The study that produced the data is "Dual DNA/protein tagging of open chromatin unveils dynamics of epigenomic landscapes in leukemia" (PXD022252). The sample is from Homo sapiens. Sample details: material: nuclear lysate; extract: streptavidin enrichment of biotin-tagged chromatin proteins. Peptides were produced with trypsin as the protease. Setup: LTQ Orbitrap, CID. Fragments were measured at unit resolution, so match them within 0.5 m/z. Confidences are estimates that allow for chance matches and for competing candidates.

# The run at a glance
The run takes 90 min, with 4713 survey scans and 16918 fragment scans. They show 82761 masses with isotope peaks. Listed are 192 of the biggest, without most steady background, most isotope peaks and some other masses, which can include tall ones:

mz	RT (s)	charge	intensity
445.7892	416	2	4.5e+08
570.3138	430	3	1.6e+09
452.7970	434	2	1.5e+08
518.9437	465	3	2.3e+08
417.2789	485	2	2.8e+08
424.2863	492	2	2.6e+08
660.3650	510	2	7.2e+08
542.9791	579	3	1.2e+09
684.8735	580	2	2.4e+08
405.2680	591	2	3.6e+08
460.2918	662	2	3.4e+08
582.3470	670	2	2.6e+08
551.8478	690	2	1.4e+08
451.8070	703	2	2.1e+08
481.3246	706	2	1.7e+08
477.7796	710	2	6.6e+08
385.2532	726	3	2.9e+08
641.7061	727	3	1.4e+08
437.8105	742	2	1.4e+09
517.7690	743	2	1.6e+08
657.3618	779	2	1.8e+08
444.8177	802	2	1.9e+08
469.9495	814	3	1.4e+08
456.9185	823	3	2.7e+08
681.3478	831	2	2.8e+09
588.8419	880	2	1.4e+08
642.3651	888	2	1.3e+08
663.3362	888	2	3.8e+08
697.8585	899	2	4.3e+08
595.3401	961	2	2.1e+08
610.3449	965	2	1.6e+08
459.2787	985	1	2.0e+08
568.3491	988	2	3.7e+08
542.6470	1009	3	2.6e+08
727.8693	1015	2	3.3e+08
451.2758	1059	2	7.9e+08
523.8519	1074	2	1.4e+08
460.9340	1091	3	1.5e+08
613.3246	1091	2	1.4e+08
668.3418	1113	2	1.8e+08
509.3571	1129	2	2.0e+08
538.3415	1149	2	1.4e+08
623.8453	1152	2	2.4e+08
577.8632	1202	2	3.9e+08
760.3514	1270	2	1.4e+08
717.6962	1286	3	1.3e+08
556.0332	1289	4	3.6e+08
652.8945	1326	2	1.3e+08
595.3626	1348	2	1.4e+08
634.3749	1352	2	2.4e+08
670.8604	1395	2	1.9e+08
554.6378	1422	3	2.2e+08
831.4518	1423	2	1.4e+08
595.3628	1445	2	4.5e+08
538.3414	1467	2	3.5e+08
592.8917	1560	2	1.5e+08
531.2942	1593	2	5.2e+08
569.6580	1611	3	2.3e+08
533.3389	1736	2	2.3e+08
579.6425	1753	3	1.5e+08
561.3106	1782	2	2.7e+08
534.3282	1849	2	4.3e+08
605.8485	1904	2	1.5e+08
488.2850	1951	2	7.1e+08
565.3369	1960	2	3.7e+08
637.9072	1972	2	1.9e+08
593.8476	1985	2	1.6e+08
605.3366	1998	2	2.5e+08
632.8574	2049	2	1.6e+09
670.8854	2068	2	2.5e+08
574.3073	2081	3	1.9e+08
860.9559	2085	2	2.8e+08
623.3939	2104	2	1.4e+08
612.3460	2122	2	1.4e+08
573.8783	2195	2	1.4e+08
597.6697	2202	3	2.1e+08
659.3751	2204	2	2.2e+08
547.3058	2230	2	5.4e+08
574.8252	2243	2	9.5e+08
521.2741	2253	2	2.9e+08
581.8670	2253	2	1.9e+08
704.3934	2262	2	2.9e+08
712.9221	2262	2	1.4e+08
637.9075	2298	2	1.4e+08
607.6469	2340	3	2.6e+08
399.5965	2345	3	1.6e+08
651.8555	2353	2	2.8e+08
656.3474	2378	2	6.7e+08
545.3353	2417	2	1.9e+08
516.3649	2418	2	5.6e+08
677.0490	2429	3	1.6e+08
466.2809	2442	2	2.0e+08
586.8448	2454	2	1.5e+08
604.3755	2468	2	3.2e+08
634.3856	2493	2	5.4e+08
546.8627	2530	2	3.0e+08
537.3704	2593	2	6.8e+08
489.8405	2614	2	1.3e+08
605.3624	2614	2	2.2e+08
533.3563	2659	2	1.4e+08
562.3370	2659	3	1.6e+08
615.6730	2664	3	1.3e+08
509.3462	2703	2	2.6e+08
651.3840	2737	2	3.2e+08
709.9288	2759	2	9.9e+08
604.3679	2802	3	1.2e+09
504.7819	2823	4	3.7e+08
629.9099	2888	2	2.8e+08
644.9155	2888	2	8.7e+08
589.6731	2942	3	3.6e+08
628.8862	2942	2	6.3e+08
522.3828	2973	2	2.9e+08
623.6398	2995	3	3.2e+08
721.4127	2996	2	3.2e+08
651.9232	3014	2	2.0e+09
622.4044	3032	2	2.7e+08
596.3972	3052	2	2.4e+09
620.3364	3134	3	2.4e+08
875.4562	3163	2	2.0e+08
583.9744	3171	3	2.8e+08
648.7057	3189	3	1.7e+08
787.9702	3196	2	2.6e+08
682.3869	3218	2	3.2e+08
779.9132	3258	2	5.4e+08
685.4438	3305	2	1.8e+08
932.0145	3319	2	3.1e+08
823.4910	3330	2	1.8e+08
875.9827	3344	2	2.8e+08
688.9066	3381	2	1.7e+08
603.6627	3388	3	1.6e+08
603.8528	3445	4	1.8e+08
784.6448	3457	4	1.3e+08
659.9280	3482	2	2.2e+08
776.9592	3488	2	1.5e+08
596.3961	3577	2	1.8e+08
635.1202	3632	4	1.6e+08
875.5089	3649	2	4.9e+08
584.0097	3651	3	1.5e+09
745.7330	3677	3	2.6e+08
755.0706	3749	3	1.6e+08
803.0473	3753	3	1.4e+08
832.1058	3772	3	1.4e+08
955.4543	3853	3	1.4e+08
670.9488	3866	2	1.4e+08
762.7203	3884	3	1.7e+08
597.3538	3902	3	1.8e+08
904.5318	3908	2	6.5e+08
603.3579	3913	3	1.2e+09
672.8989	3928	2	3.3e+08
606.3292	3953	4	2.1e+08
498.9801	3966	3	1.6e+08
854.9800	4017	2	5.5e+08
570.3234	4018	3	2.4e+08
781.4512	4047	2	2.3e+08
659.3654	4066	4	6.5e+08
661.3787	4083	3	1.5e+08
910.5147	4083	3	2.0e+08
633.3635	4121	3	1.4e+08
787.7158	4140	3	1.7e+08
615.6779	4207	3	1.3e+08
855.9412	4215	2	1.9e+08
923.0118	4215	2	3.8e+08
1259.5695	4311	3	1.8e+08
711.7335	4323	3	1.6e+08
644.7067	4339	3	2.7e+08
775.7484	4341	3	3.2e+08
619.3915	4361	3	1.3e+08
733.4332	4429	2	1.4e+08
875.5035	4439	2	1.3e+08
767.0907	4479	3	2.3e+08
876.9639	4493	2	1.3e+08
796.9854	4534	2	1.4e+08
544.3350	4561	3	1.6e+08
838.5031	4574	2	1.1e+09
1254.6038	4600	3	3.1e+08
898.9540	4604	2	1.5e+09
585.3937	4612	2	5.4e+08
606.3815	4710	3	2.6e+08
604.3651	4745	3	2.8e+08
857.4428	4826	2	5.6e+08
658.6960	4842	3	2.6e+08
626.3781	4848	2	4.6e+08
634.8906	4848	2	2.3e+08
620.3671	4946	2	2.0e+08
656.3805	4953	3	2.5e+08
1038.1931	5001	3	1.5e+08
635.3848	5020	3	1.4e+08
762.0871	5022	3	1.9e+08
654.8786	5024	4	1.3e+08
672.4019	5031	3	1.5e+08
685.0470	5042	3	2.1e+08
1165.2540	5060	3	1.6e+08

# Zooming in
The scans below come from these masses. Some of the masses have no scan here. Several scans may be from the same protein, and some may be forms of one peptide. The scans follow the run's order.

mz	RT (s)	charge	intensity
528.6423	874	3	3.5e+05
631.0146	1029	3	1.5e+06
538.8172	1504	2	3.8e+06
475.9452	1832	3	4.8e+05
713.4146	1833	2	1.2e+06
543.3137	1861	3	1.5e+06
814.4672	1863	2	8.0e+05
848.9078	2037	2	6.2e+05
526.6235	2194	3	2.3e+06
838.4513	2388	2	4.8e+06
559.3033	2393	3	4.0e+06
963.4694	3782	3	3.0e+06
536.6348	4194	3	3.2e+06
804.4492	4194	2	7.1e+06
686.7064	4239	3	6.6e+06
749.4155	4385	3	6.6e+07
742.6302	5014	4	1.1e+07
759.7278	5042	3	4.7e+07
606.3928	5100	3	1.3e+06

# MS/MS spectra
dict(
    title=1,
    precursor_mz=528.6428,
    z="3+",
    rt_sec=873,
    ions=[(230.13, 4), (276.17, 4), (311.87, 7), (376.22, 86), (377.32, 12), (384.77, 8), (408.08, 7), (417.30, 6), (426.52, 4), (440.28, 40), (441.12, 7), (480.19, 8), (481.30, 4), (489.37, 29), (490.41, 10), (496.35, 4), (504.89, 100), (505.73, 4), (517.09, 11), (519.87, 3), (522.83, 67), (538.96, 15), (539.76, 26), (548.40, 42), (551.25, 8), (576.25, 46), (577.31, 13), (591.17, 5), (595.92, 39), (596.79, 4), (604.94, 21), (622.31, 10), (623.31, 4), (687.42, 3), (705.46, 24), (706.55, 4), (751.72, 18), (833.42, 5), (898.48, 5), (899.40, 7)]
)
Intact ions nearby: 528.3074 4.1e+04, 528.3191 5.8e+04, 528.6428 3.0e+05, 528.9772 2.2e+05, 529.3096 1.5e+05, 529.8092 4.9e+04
Top candidate: (tmt)-LHAAEQESLK(tmt) [99%]
Protein: Alpha-1,3-mannosyl-glycoprotein 4-beta-N-acetylglucosaminyltransferase B (MGAT4B, Q9UQ53)
Fragment matches:
  276.17 b3 2+
  311.87 b4 2+
  376.22 y1
  377.32 y1 iso1
  417.30 y5 2+
  440.28 b6 2+
  480.19 b2
  489.37 y2
  490.41 y2 iso1
  504.89 b7 2+
  517.09 y7 2+
  522.83 parent-H2O 3+
  539.76 b8-NH3 2+ or b8-H2O 2+
  548.40 b8 2+
  551.25 b3
  576.25 y3
  577.31 y3 iso1
  595.92 b9-H2O 2+
  604.94 b9 2+
  622.31 b4
  623.31 b4 iso1
  687.42 y4-H2O
  705.46 y4
  706.55 y4 iso1
  833.42 y5

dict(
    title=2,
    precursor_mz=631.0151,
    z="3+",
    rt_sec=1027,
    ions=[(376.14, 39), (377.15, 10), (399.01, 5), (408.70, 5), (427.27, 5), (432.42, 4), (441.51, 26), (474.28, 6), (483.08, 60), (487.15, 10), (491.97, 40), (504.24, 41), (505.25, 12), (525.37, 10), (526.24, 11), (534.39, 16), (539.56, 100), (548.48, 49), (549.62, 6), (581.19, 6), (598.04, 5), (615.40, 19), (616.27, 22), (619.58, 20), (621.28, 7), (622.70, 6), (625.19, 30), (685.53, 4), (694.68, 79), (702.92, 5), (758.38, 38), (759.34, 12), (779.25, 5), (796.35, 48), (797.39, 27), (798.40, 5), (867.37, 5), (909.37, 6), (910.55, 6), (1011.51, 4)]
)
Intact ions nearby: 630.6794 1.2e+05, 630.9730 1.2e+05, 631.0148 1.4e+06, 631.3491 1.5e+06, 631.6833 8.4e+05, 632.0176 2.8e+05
Top candidate: (tmt)-ITHNGETLYEQK(tmt) [99%]
Protein: Zinc finger protein 121 (ZNF121, P58317)
Fragment matches:
  376.14 y1
  377.15 y1 iso1
  441.51 b6 2+
  487.15 y2-NH3
  491.97 b7 2+
  504.24 y2
  505.25 y2 iso1
  548.48 b8 2+
  581.19 b3
  615.40 y3-H2O
  616.27 y3-NH3
  625.19 parent-H2O 3+
  694.68 b10 2+
  758.38 b11 2+
  779.25 y4-NH3
  796.35 y4
  797.39 y4 iso1
  909.37 y5

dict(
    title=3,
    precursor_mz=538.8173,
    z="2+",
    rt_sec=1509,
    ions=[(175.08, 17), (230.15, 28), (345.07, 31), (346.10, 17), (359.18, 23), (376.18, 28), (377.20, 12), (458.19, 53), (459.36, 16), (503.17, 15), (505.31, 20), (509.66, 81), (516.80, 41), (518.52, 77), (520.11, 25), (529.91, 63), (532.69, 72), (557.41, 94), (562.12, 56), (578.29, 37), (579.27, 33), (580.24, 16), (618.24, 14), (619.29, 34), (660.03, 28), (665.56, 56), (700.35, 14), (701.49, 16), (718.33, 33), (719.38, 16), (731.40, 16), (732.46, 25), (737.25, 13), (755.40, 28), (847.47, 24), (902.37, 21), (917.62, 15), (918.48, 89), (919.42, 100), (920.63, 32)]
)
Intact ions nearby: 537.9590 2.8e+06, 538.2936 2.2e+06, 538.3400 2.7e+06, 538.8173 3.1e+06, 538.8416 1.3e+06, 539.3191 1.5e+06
Top candidate: (tmt)-EVVPTFR [95%]
Protein: Kinesin-like protein KIF23 (KIF23, Q02241)
Fragment matches:
  175.08 y1
  359.18 b1
  458.19 b2
  459.36 b2 iso1
  503.17 y4-NH3
  520.11 y4
  529.91 parent-H2O 2+
  557.41 b3
  619.29 y5
  700.35 y6-H2O
  718.33 y6
  719.38 y6 iso1
  755.40 b5
  902.37 b6

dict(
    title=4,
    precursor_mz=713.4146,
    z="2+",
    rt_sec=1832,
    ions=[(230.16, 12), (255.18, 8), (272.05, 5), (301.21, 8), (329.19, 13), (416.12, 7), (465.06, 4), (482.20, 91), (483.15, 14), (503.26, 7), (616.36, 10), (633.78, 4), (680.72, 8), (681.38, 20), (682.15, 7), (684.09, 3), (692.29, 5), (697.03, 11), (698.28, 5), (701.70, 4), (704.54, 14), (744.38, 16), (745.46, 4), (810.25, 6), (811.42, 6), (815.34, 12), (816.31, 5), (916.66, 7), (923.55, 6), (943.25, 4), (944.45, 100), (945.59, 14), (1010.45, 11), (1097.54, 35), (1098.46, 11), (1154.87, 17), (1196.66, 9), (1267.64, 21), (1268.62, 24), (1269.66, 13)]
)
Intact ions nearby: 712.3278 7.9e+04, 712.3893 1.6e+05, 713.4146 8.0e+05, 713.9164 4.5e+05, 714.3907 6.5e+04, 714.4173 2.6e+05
Top candidate: (tmt)-VSSLQAEPLPR [99%]
Protein: Rab3 GTPase-activating protein non-catalytic subunit (RAB3GAP2, Q9H2M9)
Fragment matches:
  272.05 y2
  301.21 a1
  329.19 b1
  416.12 b2
  482.20 y4
  483.15 y4 iso1
  503.26 b3
  616.36 b4
  704.54 parent-H2O 2+
  744.38 b5
  745.46 b5 iso1
  810.25 y7
  815.34 b6
  816.31 b6 iso1
  923.55 y8
  944.45 b7
  945.59 b7 iso1
  1010.45 y9
  1097.54 y10
  1098.46 y10 iso1

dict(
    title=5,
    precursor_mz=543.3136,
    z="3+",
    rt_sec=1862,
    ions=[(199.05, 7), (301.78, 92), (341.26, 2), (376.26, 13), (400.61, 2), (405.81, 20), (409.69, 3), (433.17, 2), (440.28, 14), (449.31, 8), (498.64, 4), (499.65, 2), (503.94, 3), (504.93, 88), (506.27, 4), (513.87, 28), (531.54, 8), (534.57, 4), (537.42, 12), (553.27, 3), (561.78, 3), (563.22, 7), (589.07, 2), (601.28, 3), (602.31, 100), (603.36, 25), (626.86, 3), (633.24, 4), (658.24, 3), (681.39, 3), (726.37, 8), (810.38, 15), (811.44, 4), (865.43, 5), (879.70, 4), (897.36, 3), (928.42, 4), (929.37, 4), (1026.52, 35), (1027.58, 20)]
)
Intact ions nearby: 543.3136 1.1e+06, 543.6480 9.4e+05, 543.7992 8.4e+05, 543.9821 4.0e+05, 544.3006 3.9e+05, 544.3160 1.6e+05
Top candidate: (tmt)-PILGAESEPEK(tmt) [99%]
Protein: Germinal-center associated nuclear protein (MCM3AP, O60318)
Fragment matches:
  301.78 y3 2+
  341.26 b5 2+
  376.26 y1
  405.81 b6 2+
  409.69 y5 2+
  440.28 b2
  449.31 b7 2+
  504.93 b8-H2O 2+
  513.87 b8 2+
  537.42 parent-H2O 3+
  602.31 y3
  603.36 y3 iso1
  626.86 b10 2+
  681.39 b5
  810.38 b6
  811.44 b6 iso1
  897.36 b7
  1026.52 b8
  1027.58 b8 iso1

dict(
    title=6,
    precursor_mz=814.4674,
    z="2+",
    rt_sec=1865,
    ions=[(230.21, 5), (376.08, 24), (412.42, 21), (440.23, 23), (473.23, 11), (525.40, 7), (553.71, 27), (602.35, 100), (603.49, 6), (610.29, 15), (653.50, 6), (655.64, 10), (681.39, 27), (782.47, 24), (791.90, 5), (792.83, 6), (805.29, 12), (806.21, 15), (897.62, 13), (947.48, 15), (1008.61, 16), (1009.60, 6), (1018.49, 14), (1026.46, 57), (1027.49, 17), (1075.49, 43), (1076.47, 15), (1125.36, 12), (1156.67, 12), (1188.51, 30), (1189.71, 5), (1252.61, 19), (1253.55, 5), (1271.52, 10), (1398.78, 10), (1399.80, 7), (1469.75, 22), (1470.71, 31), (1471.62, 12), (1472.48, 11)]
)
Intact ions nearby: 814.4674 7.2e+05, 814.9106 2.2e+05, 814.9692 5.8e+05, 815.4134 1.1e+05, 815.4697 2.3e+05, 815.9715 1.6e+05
Same neutral mass as scan 5, in a different charge state and at about the same time. The peaks in common include that scan's b2, b5, b8, y1 and y3.
Top candidate: (tmt)-PILGAESEPEK(tmt) [99%]
Protein: Germinal-center associated nuclear protein (MCM3AP, O60318)
Fragment matches:
  376.08 y1
  440.23 b2
  525.40 a3
  602.35 y3
  603.49 y3 iso1
  610.29 b4
  653.50 a5
  681.39 b5
  782.47 a6
  805.29 parent-H2O 2+
  806.21 parent-NH3 2+
  947.48 y6
  1008.61 b8-H2O
  1009.60 b8-H2O iso1
  1018.49 y7
  1026.46 b8
  1027.49 b8 iso1
  1075.49 y8
  1076.47 y8 iso1
  1188.51 y9
  1252.61 b10
  1253.55 b10 iso1

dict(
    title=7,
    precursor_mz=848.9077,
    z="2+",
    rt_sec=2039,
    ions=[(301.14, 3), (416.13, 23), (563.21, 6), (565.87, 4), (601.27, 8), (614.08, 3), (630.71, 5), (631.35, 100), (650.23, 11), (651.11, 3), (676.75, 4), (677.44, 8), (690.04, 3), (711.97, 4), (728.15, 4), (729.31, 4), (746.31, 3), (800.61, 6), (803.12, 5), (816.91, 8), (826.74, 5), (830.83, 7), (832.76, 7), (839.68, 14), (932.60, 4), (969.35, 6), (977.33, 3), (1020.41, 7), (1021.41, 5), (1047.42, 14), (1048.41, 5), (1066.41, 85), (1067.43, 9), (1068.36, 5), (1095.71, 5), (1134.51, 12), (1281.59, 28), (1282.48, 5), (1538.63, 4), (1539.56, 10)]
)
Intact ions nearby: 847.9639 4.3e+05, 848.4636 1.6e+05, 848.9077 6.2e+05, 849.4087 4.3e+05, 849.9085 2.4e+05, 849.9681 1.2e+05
Top candidate: (tmt)-ADFSPFGN(deam)SQGPSR [99%]
Protein: Rab3 GTPase-activating protein non-catalytic subunit (RAB3GAP2, Q9H2M9)
Fragment matches:
  301.14 b1
  416.13 y4 or b2
  563.21 b3
  631.35 y6
  650.23 b4
  651.11 b4 iso1
  728.15 y7-H2O
  746.31 y7
  839.68 parent-H2O 2+
  1047.42 y10
  1066.41 b8
  1067.43 b8 iso1
  1134.51 y11
  1281.59 y12 or b10

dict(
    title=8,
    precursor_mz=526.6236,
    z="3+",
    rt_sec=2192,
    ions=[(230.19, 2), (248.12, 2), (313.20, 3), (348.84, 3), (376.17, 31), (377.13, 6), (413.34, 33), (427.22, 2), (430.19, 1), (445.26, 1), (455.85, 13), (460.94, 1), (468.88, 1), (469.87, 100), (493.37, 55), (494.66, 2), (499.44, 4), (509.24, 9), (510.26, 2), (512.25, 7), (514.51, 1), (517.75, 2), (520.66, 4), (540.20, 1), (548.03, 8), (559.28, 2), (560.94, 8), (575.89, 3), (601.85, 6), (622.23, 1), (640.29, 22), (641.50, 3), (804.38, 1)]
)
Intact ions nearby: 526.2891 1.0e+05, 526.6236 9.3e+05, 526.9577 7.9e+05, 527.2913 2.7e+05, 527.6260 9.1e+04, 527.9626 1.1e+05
Top candidate: no reliable match

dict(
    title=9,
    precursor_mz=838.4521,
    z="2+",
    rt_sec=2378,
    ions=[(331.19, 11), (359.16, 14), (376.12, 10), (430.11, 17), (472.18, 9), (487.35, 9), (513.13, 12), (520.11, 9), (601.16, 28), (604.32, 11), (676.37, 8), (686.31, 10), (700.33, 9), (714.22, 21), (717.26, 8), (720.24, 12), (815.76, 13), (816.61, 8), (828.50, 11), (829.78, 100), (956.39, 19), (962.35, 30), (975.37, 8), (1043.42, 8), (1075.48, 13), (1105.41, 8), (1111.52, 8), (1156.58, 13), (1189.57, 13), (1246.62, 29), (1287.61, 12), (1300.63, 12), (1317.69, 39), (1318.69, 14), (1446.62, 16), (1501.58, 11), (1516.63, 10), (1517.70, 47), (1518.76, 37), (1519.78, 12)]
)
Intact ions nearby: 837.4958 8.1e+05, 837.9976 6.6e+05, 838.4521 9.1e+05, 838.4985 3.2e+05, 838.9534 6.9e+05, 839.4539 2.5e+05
Top candidate: (tmt)-EAGNINQSLMTLR [99%]
Protein: Kinesin-like protein KIF23 (KIF23, Q02241)
Fragment matches:
  331.19 a1
  359.16 b1
  430.11 b2
  487.35 b3
  520.11 y4
  601.16 b4
  686.31 a5
  714.22 b5
  720.24 y6
  828.50 b6
  829.78 parent-H2O 2+
  956.39 b7
  962.35 y8
  1043.42 b8
  1075.48 y9
  1156.58 b9
  1189.57 y10
  1246.62 y11
  1287.61 b10
  1300.63 y12-NH3
  1317.69 y12
  1318.69 y12 iso1
  1501.58 b12

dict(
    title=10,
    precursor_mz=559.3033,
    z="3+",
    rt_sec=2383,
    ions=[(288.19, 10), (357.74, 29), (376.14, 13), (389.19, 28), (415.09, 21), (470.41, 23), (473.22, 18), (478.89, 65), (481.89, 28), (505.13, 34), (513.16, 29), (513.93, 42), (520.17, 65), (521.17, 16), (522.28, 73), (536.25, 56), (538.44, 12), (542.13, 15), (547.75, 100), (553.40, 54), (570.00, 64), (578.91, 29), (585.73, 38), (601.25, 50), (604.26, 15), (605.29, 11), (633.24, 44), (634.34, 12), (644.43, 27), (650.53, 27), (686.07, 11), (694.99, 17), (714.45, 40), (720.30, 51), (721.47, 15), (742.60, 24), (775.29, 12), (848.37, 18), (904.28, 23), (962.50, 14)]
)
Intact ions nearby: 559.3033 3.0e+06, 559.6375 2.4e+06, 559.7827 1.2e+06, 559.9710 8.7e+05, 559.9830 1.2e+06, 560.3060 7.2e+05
The same neutral mass as scan 9, at another charge and at about the same time. Shared peaks include that scan's b4, b5, y4, y6 and y8.
Top candidate: (tmt)-EAGNINQSLMTLR [99%]
Protein: Kinesin-like protein KIF23 (KIF23, Q02241)
Fragment matches:
  288.19 y2
  357.74 b5 2+
  389.19 y3
  478.89 b7 2+
  481.89 y8 2+
  513.16 b8-H2O 2+
  520.17 y4
  521.17 y4 iso1
  522.28 b8 2+
  538.44 y9 2+
  553.40 parent-H2O 3+
  570.00 b9-H2O 2+
  578.91 b9 2+
  601.25 b4
  633.24 y5
  634.34 y5 iso1
  644.43 b10 2+
  694.99 b11 2+
  714.45 b5
  720.30 y6
  721.47 y6 iso1
  848.37 y7
  962.50 y8

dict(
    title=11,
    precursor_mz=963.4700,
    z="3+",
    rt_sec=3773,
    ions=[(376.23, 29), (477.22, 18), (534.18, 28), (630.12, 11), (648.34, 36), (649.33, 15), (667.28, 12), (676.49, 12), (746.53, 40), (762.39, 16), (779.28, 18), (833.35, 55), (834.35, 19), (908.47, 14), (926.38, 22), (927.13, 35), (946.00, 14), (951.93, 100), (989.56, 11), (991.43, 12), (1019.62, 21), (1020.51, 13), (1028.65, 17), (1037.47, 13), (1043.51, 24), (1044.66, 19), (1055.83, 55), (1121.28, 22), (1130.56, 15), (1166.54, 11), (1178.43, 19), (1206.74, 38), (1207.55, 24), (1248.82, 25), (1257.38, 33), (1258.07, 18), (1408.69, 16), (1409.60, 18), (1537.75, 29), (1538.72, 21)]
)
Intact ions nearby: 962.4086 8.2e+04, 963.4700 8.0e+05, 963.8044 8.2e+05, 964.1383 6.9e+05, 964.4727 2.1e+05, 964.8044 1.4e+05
Top candidate: (tmt)-LQQFSPLSDYEGQEEEMNGTK(tmt) [99%]
Protein: Protein TASOR (TASOR, Q9UK61)
Fragment matches:
  376.23 y1
  477.22 y2
  534.18 y3
  648.34 y4
  649.33 y4 iso1
  667.28 y10-H2O 2+
  676.49 y10 2+
  746.53 b4
  762.39 y5-NH3
  779.28 y5
  833.35 b5
  834.35 b5 iso1
  908.47 y6
  926.38 b14 2+
  991.43 b15 2+
  1019.62 y16-H2O 2+
  1028.65 y16 2+
  1037.47 y7
  1043.51 b7
  1044.66 b7 iso1
  1055.83 b16 2+
  1121.28 b17 2+
  1130.56 b8
  1166.54 y8
  1178.43 b18 2+
  1206.74 b19 2+
  1257.38 b20 2+
  1408.69 b10
  1537.75 b11
  1538.72 b11 iso1

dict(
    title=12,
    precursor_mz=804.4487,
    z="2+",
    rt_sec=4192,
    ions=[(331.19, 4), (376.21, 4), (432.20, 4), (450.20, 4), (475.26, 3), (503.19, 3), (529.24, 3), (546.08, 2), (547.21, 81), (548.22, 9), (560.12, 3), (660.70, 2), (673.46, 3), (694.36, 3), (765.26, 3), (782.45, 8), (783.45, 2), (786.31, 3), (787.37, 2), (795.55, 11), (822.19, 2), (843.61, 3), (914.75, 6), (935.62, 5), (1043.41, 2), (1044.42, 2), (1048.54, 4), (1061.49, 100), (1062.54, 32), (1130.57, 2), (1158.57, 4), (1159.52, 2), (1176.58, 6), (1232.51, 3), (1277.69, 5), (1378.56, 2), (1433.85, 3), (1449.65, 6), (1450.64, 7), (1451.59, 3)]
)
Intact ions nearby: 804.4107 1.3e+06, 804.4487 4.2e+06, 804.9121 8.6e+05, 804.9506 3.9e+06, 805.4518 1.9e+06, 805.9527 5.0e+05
Top candidate: (tmt)-TTN(deam)FAGILSQGLR [98%]
Protein: Poly [ADP-ribose] polymerase 1 (PARP1, P09874)
Fragment matches:
  331.19 b1
  432.20 b2
  529.24 b3-H2O
  547.21 b3
  548.22 b3 iso1
  560.12 y5
  673.46 y6
  694.36 b4
  765.26 b5
  786.31 y7
  787.37 y7 iso1
  795.55 parent-H2O 2+
  843.61 y8
  935.62 b7
  1048.54 b8
  1061.49 y10
  1062.54 y10 iso1
  1158.57 y11-H2O
  1176.58 y11
  1277.69 y12
  1433.85 b12

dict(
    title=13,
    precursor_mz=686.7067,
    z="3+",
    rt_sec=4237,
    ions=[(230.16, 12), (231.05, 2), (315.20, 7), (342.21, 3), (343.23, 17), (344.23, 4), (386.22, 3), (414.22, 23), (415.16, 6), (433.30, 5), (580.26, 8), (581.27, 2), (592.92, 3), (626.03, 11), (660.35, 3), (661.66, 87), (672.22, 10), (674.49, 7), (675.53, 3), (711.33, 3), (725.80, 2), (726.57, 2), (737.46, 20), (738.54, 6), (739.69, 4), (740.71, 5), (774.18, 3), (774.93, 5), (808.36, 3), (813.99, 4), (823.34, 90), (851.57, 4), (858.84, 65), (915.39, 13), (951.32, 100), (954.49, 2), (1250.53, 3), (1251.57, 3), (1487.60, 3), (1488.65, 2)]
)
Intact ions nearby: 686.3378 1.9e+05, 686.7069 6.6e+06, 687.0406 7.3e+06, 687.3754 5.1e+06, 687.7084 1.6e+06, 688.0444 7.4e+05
Top candidate: no peptide assigned

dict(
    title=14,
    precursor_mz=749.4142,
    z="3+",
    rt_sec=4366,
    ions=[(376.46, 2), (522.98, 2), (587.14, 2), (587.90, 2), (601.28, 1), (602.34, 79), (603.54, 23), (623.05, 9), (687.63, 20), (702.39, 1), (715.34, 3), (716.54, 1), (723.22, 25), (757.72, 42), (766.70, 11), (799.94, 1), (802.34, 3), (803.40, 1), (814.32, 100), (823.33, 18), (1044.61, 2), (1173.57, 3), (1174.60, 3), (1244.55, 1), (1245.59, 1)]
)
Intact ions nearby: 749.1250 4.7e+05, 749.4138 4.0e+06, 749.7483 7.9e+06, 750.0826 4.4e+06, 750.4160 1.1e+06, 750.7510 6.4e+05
Top candidate: (tmt)-PYVLNDLEAEASLPEK(tmt) [99%]
Protein: Nucleolar protein 16 (NOP16, Q9Y3C1)
Fragment matches:
  602.34 y3
  623.05 b9 2+
  687.63 b10 2+
  702.39 b4
  715.34 y4
  716.54 y4 iso1
  723.22 b11 2+
  757.72 b12-H2O 2+
  766.70 b12 2+
  802.34 y5
  803.40 y5 iso1
  814.32 b13-H2O 2+
  823.33 b13 2+
  1173.57 b8
  1174.60 b8 iso1
  1244.55 b9
  1245.59 b9 iso1

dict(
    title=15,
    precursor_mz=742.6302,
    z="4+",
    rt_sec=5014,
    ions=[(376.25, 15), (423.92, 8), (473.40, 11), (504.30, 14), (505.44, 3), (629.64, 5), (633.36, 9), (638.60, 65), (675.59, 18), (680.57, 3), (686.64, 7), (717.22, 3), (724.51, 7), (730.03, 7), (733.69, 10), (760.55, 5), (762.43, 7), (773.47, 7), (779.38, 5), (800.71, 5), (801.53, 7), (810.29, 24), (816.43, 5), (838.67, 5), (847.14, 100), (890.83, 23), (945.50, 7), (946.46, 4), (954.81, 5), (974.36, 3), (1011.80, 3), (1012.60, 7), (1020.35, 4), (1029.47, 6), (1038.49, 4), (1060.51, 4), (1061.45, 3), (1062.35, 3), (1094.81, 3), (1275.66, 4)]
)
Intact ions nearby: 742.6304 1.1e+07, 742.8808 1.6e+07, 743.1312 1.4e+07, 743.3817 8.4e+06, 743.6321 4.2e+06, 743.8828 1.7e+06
Top candidate: (tmt)-GVFEAIVDQSPFVPEETMEEQK(tmt) [99%]
Protein: Ribosomal RNA processing protein 1 homolog B (RRP1B, Q14684)
Fragment matches:
  376.25 y1
  423.92 b6 2+
  473.40 b7 2+
  504.30 y2
  505.44 y2 iso1
  633.36 y3
  638.60 b10 2+
  675.59 y9 2+
  760.55 b12 2+
  762.43 y4
  810.29 b13 2+
  847.14 y12 2+
  890.83 y13 2+
  945.50 b7
  946.46 b7 iso1
  1060.51 b8
  1275.66 b10

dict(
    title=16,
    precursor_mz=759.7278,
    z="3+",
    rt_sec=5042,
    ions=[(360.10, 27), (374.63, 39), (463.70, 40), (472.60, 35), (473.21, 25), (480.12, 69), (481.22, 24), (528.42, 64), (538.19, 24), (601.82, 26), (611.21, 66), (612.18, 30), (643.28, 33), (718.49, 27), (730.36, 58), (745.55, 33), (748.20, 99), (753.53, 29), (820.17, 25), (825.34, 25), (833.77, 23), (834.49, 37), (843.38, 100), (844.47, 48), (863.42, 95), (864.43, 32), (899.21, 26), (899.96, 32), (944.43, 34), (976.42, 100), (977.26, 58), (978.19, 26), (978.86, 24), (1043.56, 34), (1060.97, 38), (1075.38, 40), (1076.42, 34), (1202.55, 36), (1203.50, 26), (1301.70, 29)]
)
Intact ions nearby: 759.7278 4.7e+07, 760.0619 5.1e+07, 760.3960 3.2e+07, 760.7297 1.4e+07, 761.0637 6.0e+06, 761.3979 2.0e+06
Top candidate: (tmt)-SVLNSITEEVLDHMGTFR [99%]
Protein: Origin recognition complex subunit 2 (ORC2, Q13416)
Fragment matches:
  374.63 y6 2+
  480.12 y4
  481.22 y4 iso1
  538.19 y9 2+
  601.82 b9 2+
  611.21 y5
  612.18 y5 iso1
  643.28 b4
  730.36 b5
  748.20 y6
  753.53 parent-H2O 3+
  833.77 b13 2+
  843.38 b6
  844.47 b6 iso1
  863.42 y7
  864.43 y7 iso1
  899.96 b14 2+
  944.43 b7
  976.42 y8
  977.26 y8 iso1
  978.86 b16 2+
  1075.38 y9
  1076.42 y9 iso1
  1202.55 b9
  1203.50 b9 iso1
  1301.70 b10

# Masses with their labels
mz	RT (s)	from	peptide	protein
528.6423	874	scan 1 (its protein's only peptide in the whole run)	(tmt)-LHAAEQESLK(tmt)	MGAT4B (rests on one peptide)
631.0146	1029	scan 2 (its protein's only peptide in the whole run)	(tmt)-ITHNGETLYEQK(tmt)	ZNF121 (rests on one peptide)
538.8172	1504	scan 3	(tmt)-EVVPTFR	KIF23
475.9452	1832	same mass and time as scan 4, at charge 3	(tmt)-VSSLQAEPLPR	RAB3GAP2
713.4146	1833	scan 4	(tmt)-VSSLQAEPLPR	RAB3GAP2
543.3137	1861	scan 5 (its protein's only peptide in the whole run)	(tmt)-PILGAESEPEK(tmt)	MCM3AP (rests on one peptide)
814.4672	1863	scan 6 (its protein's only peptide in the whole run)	(tmt)-PILGAESEPEK(tmt)	MCM3AP (rests on one peptide)
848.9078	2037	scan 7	(tmt)-ADFSPFGN(deam)SQGPSR	RAB3GAP2
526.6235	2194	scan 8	unknown	-
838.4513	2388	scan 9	(tmt)-EAGNINQSLMTLR	KIF23
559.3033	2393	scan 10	(tmt)-EAGNINQSLMTLR	KIF23
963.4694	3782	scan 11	(tmt)-LQQFSPLSDYEGQEEEMNGTK(tmt)	TASOR
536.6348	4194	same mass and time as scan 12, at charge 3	(tmt)-TTN(deam)FAGILSQGLR	PARP1
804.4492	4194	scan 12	(tmt)-TTN(deam)FAGILSQGLR	PARP1
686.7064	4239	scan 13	unknown	-
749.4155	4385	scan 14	(tmt)-PYVLNDLEAEASLPEK(tmt)	NOP16
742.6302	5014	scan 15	(tmt)-GVFEAIVDQSPFVPEETMEEQK(tmt)	RRP1B
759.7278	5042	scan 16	(tmt)-SVLNSITEEVLDHMGTFR	ORC2
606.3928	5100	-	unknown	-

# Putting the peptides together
- Scans 3, 9 and 10: 2 peptides of Kinesin-like protein KIF23 (KIF23, Q02241). These scans cover residues 356-368 and 775-781 of its 960 residues.
- Scans 4 and 7: 2 peptides of Rab3 GTPase-activating protein non-catalytic subunit (RAB3GAP2, Q9H2M9). These scans cover residues 447-460 and 914-924 of its 1393 residues.